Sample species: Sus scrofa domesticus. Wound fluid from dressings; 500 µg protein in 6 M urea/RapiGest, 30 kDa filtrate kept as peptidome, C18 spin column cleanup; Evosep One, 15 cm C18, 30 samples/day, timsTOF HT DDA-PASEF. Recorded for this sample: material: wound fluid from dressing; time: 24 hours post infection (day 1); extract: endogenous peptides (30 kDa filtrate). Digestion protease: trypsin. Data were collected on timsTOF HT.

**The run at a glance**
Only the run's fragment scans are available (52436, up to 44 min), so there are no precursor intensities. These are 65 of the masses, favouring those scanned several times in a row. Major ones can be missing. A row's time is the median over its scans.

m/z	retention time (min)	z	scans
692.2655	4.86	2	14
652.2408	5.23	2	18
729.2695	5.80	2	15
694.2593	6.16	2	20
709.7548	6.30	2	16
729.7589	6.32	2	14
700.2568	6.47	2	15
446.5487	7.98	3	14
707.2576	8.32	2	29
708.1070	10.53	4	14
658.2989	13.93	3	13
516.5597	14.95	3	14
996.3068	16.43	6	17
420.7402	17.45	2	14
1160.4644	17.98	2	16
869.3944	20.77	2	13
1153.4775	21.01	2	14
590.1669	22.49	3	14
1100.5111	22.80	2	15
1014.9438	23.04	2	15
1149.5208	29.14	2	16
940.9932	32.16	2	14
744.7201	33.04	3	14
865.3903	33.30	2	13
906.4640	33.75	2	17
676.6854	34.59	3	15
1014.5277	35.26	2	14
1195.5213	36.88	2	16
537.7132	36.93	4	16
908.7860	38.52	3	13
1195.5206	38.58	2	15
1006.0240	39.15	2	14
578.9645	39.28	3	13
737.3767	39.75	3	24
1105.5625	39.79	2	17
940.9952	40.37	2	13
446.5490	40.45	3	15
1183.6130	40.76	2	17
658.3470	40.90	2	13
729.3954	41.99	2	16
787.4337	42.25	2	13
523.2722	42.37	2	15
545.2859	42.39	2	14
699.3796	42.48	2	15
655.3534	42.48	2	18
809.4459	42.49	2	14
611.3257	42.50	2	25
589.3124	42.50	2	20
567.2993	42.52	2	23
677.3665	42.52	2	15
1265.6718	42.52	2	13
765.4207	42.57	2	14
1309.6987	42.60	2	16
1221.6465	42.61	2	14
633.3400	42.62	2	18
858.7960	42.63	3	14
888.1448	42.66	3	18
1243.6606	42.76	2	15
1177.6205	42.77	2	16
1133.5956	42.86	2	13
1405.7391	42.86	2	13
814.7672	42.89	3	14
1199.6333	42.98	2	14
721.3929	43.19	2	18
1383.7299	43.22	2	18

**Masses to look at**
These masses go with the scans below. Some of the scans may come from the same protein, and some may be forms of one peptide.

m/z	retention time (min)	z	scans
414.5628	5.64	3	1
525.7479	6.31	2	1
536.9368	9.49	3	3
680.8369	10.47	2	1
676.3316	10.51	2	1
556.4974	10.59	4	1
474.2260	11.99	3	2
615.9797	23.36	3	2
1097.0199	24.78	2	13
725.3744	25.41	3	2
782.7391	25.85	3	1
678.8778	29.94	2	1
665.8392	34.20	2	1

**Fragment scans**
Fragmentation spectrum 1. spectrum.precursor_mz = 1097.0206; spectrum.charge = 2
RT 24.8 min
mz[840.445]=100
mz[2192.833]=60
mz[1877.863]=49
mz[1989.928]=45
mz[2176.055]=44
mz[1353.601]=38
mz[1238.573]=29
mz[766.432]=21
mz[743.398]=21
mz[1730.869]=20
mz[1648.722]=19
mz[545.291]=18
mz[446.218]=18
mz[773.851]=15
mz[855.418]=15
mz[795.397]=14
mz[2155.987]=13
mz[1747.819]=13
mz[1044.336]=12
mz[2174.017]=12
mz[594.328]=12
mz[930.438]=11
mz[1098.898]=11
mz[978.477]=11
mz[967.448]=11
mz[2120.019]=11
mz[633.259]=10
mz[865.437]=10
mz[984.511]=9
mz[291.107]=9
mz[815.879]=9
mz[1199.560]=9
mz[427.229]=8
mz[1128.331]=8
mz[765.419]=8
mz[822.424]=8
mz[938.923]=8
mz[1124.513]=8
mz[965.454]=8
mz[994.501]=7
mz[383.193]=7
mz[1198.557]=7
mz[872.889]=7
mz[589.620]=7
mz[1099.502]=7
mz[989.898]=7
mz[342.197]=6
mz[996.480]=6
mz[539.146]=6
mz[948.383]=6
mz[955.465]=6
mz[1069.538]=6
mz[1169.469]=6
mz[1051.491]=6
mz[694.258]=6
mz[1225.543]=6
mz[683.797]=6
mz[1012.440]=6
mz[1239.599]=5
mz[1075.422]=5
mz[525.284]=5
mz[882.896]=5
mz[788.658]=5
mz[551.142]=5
Interpretation: ALPPNTSNAEENDPPTVELQG [99%]
Source protein: Coagulation factor XIII A chain (F13A1, A0A8D0SF31)
Interpreted peaks:
y4: 446.218
y5: 545.291
b6: 594.328
y7: 743.398
b8: 795.397
y8-H2O: 822.424
y8: 840.445
y9: 955.465
y10-H2O: 1051.491
b11: 1124.513
y11: 1198.557
y11 iso1: 1199.560
b12: 1238.573
b13: 1353.601
b16: 1648.722
b17: 1747.819
b19: 1989.928

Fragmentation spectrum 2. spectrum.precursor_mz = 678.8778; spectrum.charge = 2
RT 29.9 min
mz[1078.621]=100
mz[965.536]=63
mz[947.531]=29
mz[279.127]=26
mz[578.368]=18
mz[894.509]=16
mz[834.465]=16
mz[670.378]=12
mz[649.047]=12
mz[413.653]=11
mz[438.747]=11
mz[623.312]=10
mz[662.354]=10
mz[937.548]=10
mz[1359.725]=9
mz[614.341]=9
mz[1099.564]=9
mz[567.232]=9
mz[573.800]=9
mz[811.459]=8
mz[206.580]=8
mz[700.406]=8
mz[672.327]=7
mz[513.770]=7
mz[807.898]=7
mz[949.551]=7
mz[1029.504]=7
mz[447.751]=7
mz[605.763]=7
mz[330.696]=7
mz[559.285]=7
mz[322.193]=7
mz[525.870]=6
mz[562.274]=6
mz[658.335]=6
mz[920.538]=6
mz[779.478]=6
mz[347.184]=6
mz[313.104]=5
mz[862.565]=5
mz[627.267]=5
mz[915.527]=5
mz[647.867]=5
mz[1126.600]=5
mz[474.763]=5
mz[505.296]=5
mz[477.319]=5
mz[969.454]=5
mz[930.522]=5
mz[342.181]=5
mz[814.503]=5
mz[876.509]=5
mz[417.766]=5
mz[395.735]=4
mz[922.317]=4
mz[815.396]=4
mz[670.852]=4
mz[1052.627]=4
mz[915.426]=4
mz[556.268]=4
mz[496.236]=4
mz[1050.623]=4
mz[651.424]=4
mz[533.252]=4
Interpretation: IHLITTQSAIPY [70%]
Source protein: Fibrinogen gamma chain (FGG, A0A8D1JIK3), if the peptide is right
Interpreted peaks:
b8-H2O++: 438.747
b8++: 447.751
b9-NH3++: 474.763
b4: 477.319
b5: 578.368
prec-NH3++: 670.378
b8-H2O: 876.509
b8: 894.509
a9: 937.548
b9-H2O: 947.531
b9: 965.536
a10: 1050.623
b10: 1078.621

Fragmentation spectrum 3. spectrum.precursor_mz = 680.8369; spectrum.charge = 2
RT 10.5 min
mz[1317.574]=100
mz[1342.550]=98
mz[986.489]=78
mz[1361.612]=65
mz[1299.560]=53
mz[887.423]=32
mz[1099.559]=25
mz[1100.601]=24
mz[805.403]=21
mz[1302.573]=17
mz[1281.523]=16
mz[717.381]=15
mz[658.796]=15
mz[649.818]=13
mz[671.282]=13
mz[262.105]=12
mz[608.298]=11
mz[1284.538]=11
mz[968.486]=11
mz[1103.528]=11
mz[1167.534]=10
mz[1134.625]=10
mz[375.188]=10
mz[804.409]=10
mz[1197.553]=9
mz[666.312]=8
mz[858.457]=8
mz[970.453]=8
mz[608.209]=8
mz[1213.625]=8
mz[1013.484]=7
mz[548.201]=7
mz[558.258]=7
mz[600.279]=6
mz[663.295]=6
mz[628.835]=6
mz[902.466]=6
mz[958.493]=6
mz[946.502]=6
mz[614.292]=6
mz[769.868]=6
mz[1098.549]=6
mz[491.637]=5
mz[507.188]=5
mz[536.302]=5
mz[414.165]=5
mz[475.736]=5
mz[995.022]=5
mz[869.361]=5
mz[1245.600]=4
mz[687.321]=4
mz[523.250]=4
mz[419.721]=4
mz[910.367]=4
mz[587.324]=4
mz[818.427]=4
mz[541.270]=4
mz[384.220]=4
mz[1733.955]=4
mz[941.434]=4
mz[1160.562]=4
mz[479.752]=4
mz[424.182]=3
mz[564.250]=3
Interpretation: TVETRDGQVINE [99%]
Source protein: Vimentin (VIM, P02543)
Interpreted peaks:
y2: 262.105
y3: 375.188
b5: 587.324
b8: 887.423
a9: 958.493
b9-H2O: 968.486
b9: 986.489
y10: 1160.562
b11: 1213.625

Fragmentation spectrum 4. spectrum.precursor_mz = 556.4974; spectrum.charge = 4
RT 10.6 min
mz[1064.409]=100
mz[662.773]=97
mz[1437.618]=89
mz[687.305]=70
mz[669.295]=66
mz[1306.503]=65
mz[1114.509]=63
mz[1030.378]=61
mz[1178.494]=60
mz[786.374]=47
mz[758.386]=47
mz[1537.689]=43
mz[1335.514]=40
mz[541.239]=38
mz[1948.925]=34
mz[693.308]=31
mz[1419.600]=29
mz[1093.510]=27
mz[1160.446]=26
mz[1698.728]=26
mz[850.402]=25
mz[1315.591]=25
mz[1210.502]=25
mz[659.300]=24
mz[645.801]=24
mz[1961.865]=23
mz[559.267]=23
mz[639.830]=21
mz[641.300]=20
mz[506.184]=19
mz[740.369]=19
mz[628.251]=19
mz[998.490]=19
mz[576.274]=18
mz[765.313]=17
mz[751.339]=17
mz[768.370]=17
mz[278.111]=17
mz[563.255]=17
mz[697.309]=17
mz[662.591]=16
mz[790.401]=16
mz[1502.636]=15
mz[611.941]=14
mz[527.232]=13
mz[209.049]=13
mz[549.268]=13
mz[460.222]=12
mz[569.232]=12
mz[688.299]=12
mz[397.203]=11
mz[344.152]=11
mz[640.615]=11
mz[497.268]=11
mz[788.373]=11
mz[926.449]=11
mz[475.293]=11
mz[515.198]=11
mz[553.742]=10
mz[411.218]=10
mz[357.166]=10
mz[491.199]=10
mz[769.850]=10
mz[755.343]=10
Interpretation: ETRDGQVINETSQHHDDLE [90%]
Source protein: Vimentin (VIM, P02543)
Interpreted peaks:
b6++: 344.152
y4: 491.199
y9++: 541.239
b10-NH3++: 563.255
y5: 628.251
y11++: 662.773
b6-H2O: 669.295
b6: 687.305
y6: 765.313
b7-H2O: 768.370
b7: 786.374
y9-NH3: 1064.409
y10: 1210.502
y12-H2O: 1419.600
y12: 1437.618

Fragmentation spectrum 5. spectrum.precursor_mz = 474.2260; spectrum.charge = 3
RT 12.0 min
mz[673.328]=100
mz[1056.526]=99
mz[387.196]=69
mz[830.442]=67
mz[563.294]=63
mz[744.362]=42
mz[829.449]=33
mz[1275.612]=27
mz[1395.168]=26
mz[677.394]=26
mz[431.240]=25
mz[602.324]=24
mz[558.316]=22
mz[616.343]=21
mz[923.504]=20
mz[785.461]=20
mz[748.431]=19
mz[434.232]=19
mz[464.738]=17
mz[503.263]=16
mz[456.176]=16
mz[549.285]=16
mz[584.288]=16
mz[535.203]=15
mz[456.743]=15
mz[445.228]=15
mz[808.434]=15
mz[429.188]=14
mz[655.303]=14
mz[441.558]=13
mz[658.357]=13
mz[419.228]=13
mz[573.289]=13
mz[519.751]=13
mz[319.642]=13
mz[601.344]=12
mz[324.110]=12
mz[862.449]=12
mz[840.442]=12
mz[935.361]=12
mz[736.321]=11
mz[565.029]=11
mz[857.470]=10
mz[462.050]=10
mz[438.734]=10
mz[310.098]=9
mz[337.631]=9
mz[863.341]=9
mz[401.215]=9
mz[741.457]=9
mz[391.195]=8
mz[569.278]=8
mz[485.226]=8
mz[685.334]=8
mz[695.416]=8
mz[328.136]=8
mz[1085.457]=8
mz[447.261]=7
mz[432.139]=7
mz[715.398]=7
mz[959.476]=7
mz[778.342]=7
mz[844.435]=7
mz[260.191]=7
Interpretation: SYNPEDLSKPDR [99%]
Source protein: Fibrinogen gamma chain (FGG, A0A8D1JIK3)
Interpreted peaks:
y3: 387.196
y5: 602.324
y6: 715.398
y7: 830.442
y8: 959.476
y9: 1056.526

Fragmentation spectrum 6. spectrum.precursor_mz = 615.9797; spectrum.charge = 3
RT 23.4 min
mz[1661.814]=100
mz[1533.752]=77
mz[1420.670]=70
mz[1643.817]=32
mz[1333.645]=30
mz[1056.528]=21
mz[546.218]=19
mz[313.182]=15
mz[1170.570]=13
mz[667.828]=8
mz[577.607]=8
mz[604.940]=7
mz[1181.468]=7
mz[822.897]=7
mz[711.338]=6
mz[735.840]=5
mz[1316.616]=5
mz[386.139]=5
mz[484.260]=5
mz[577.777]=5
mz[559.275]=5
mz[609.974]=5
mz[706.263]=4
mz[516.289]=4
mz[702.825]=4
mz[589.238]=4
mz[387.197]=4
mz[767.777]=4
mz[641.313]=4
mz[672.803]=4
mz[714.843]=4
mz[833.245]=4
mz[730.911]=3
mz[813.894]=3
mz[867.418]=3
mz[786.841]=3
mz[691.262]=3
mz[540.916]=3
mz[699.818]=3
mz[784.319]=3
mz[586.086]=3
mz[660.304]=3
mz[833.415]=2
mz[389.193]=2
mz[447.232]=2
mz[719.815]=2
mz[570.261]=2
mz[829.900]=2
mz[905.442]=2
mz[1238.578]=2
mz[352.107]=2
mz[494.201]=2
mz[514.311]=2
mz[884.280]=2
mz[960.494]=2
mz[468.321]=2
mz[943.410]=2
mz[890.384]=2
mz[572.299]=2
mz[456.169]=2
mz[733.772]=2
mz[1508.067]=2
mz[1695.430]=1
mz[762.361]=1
Interpretation: AIQISYNPEDLSKPDR [90%]
Source protein: Fibrinogen gamma chain (FGG, A0A8D1JIK3)
Interpreted peaks:
b3: 313.182
y3: 387.197
int(NPED): 456.169
prec-H2O+++: 609.974
y14-NH3++: 822.897
y9: 1056.528
y10: 1170.570
y11-NH3: 1316.616
y11: 1333.645
y12: 1420.670
y13: 1533.752
y14-H2O: 1643.817
y14: 1661.814

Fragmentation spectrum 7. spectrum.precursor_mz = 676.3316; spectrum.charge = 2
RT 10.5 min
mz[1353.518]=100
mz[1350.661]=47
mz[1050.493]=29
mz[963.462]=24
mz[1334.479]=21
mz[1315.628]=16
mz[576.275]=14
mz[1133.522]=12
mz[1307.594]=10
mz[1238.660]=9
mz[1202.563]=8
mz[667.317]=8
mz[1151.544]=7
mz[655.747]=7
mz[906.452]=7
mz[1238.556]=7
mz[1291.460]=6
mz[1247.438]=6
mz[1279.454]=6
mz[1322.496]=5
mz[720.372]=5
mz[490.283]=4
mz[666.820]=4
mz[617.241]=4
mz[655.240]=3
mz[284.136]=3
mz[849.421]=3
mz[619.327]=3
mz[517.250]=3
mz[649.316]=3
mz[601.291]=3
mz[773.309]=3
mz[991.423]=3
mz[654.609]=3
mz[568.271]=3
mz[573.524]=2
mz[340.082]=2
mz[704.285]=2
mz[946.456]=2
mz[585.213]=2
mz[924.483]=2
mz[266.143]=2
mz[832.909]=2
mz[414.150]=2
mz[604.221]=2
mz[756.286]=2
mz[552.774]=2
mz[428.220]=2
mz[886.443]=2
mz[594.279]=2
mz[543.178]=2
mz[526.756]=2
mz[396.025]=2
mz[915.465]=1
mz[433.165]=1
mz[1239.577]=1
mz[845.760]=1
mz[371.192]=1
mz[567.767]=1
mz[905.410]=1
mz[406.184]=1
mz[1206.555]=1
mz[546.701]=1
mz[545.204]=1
Interpretation: ISTSGGETEETLK [99%]
Source protein: Periostin (POSTN, A0A8D1DPX1)
Interpreted peaks:
b4-H2O: 371.192
b5-H2O: 428.220
y4: 490.283
y11-NH3++: 567.767
y11++: 576.275
y5: 619.327
prec-H2O++: 667.317
y6: 720.372
y7: 849.421
y8: 906.452
y9: 963.462
b10: 991.423
y10: 1050.493
y11-H2O: 1133.522
y11: 1151.544
y12: 1238.556

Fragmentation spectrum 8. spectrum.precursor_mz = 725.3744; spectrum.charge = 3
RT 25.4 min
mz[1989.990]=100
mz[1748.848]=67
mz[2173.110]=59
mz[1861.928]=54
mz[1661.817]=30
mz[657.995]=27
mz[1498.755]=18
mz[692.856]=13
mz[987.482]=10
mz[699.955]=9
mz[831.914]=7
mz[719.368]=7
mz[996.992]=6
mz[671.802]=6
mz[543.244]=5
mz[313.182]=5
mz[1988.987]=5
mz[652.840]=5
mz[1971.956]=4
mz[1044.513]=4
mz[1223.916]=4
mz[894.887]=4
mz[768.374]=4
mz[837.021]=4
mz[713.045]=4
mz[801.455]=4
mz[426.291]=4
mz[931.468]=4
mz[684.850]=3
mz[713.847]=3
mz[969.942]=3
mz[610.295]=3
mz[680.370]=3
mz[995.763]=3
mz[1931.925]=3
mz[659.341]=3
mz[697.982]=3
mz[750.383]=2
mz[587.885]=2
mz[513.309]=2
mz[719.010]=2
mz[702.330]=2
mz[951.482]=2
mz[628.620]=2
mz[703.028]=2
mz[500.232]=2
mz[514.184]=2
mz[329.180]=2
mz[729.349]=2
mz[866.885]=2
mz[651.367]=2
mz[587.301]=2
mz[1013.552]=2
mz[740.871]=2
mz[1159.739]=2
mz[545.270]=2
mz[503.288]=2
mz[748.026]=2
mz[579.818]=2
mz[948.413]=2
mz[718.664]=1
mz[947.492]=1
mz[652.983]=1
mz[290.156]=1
Compared with scan 6, this peptide measures about 328.18 Da heavier. Shared peaks include that scan's b3. Moved by the same mass: that scan's y10 to 1498.755 (y13 here), y11 to 1661.817 (y14 here), y12 to 1748.848 (y15 here), y13 to 1861.928 (y16 here), y14 to 1989.990 (y17 here).
Interpretation: AIQISYNPEDLSKPDRIQS [90%]
Source protein: Fibrinogen gamma chain (FGG, A0A8D1JIK3)
Interpreted peaks:
b3: 313.182
y3-H2O: 329.180
y4: 503.288
b5: 513.309
y10++: 579.818
b6-NH3: 659.341
y12++: 692.856
prec-H2O+++: 719.368
y13-H2O++: 740.871
y16++: 931.468
y13: 1498.755
y14: 1661.817
y15: 1748.848
y16: 1861.928
y17-H2O: 1971.956
y17: 1989.990

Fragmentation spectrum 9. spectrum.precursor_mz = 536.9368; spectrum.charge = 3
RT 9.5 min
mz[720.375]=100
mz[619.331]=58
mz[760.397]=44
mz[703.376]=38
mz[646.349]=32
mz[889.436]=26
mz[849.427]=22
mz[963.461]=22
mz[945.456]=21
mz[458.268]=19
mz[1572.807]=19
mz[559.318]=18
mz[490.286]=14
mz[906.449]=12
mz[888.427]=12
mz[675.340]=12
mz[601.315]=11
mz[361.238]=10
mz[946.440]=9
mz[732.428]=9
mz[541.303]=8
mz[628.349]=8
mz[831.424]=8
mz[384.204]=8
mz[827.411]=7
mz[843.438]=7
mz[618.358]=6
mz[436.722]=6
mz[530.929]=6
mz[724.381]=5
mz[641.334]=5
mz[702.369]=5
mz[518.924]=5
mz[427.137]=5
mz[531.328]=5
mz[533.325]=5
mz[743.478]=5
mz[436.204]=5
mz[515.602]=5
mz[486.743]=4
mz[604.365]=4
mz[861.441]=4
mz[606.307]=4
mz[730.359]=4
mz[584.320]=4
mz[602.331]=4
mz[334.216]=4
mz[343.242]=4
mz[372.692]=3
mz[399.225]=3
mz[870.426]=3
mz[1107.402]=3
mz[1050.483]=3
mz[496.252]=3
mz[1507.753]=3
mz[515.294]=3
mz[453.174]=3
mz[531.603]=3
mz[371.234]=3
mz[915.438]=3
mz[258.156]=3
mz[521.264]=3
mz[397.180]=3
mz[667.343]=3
Against scan 7, this peptide measures about 257.14 Da heavier. The peaks in common include that scan's y4, y5, y6, y7, y8, y9 and y10.
Interpretation: TRISTSGGETEETLK [99%]
Source protein: Periostin (POSTN, A0A8D1DPX1)
Interpreted peaks:
b2: 258.156
a3: 343.242
y3: 361.238
b3: 371.234
b4: 458.268
b10-H2O++: 486.743
y4: 490.286
prec-H2O+++: 530.929
b5-H2O: 541.303
b5: 559.318
y5-H2O: 601.315
a6: 618.358
y5: 619.331
b6-H2O: 628.349
b6: 646.349
y6-H2O: 702.369
b7: 703.376
y6: 720.375
b8: 760.397
y7-H2O: 831.424
y7: 849.427
a9: 861.441
y8-H2O: 888.427
b9: 889.436
y8: 906.449
y9-H2O: 945.456
y9-NH3: 946.440
y9: 963.461
y10: 1050.483
y14: 1507.753

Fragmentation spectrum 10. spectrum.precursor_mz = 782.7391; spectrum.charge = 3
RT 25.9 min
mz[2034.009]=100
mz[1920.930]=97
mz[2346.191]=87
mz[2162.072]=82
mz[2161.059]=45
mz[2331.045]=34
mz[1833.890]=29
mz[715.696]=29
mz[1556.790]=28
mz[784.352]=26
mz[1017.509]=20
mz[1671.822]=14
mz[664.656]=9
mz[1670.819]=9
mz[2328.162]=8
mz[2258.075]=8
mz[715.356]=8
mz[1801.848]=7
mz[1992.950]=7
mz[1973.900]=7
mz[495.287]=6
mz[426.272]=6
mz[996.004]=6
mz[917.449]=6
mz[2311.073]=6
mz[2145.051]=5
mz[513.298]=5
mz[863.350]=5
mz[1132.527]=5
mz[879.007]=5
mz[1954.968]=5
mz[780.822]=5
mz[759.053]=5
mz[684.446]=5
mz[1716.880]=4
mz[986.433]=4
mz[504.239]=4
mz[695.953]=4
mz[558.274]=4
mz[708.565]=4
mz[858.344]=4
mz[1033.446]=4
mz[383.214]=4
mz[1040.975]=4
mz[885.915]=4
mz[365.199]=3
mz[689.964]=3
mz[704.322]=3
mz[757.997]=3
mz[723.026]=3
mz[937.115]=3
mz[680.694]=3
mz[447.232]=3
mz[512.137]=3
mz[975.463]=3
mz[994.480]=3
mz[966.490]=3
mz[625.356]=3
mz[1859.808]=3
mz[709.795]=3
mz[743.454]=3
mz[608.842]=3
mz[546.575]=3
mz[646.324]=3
Relative to scan 8, this peptide measures about 172.09 Da heavier. The peaks in common include that scan's b5. Shifted by that mass, divided by the ion's charge: that scan's y13 to 1670.819 (y15 here), y14 to 1833.890 (y16 here), y15 to 1920.930 (y17 here), y16 to 2034.009 (y18 here), y16++ to 1017.509 (y18++ here).
Interpretation: AIQISYNPEDLSKPDRIQSAT [80%]
Source protein: Fibrinogen gamma chain (FGG, A0A8D1JIK3), if the peptide is right
Interpreted peaks:
b4: 426.272
b5-H2O: 495.287
b5: 513.298
y20+++: 759.053
y16++: 917.449
y18++: 1017.509
b14: 1556.790
y15: 1670.819
b15: 1671.822
y16: 1833.890
y17: 1920.930
y18: 2034.009
y19-NH3: 2145.051
y19: 2162.072
prec: 2346.191

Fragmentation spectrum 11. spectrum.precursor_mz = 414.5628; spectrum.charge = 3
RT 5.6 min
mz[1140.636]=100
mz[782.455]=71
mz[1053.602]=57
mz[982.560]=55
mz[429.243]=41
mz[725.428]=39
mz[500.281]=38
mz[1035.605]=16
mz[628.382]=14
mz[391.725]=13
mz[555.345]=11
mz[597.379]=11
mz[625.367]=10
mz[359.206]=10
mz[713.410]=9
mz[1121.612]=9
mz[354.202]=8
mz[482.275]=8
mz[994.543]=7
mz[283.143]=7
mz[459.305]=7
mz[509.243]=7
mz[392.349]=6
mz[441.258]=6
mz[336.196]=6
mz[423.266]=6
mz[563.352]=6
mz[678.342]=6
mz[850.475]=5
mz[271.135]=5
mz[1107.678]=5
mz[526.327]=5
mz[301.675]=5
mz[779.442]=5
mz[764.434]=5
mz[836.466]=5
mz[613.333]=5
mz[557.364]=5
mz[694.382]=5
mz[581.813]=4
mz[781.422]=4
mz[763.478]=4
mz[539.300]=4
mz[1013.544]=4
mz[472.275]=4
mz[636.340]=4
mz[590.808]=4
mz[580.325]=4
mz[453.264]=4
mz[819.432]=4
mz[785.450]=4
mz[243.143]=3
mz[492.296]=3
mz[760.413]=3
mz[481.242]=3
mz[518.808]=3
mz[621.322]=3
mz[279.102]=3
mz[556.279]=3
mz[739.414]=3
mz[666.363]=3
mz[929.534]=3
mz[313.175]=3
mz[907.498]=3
Interpretation: TSATVGPKAPAGGK [99%]
Source protein: Histone H2A (A0A480PJ61)
Interpreted peaks:
y3-H2O: 243.143
y9++: 391.725
y5: 429.243
y10++: 441.258
b11-H2O++: 482.275
y6: 500.281
y7: 628.382
y8: 725.428
y9: 782.455
y11: 982.560
y12-H2O: 1035.605
y12: 1053.602
y13: 1140.636

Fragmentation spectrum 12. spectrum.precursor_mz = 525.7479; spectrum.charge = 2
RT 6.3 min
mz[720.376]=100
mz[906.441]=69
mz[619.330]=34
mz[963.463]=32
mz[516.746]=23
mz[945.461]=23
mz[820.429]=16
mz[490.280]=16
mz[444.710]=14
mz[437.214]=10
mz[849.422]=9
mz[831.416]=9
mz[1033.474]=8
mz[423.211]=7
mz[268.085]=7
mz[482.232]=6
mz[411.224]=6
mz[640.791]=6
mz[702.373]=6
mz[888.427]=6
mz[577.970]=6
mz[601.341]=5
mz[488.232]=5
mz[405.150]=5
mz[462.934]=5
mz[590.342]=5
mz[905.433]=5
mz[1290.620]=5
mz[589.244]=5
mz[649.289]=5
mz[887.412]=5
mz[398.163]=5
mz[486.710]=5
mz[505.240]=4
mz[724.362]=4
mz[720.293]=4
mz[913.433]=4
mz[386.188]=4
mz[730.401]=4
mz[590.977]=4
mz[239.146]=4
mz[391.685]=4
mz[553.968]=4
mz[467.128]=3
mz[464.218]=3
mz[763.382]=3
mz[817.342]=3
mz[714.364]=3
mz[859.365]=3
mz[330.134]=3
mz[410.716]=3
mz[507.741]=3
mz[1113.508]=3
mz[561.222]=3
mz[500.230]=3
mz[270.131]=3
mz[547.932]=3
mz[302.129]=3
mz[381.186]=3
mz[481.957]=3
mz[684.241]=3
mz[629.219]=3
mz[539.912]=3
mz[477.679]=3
Relative to scan 7, this peptide measures about 301.17 Da lighter. Recurring here: scan 7's y4, y5, y6, y7, y8 and y9.
Interpretation: SGGETEETLK [99%]
Source protein: Periostin (POSTN, A0A8D1DPX1)
Interpreted peaks:
y9++: 482.232
y4: 490.280
prec-H2O++: 516.746
b6: 561.222
y5: 619.330
y6-H2O: 702.373
y6: 720.376
y7-H2O: 831.416
y7: 849.422
y8-H2O: 888.427
y8: 906.441
y9-H2O: 945.461
y9: 963.463

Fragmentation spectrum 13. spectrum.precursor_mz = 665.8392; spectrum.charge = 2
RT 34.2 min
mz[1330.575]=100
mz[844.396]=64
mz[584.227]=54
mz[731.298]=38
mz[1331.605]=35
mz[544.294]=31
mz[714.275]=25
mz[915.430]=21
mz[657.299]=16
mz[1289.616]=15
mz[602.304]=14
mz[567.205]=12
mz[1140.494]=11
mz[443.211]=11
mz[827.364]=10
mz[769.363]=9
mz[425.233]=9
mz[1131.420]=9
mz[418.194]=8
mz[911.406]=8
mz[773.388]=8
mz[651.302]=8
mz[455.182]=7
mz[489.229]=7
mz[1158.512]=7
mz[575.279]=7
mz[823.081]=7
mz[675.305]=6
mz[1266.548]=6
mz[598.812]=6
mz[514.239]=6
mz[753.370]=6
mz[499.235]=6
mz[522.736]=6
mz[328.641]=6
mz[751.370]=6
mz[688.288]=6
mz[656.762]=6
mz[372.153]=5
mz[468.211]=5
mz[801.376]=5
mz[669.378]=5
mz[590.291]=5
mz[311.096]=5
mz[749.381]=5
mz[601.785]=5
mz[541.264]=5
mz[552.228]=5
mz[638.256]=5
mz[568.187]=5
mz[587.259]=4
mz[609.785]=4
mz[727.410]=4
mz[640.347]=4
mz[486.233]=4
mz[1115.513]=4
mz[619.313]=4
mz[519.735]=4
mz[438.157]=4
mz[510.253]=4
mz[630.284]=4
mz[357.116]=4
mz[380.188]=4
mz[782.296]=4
Interpretation: ETNLESLPLVDT [55%]
Source protein: Vimentin (VIM, P02543), if the peptide is right
Interpreted peaks:
y5: 544.294
b5: 587.259
b7-H2O: 769.363

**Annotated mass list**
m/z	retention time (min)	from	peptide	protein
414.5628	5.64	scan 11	TSATVGPKAPAGGK	Histone H2A (A0A480PJ61)
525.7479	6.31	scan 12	SGGETEETLK	POSTN
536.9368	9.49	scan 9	TRISTSGGETEETLK	POSTN
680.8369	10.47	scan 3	TVETRDGQVINE	VIM
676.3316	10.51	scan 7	ISTSGGETEETLK	POSTN
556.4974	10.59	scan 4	ETRDGQVINETSQHHDDLE	VIM
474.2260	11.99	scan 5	SYNPEDLSKPDR	FGG
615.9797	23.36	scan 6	AIQISYNPEDLSKPDR	FGG
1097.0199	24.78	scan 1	ALPPNTSNAEENDPPTVELQG	F13A1
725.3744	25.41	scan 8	AIQISYNPEDLSKPDRIQS	FGG
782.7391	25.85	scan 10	AIQISYNPEDLSKPDRIQSAT (uncertain)	FGG, if the peptide is right
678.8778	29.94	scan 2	IHLITTQSAIPY (uncertain)	FGG, if the peptide is right
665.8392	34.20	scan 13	ETNLESLPLVDT (uncertain)	VIM, if the peptide is right

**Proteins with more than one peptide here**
- Scans 3 and 4: 2 peptides of Vimentin (VIM, P02543). These scans cover residues 446-466 of its 466 residues. Scan 13 may belong here too.
- Scans 5, 6 and 8: 3 peptides of Fibrinogen gamma chain (FGG, A0A8D1JIK3). These scans cover residues 90-108 of its 454 residues. Scans 2 and 10 may belong here too.
- Scans 7, 9 and 12: 3 peptides of Periostin (POSTN, A0A8D1DPX1). These scans cover residues 763-777 of its 902 residues.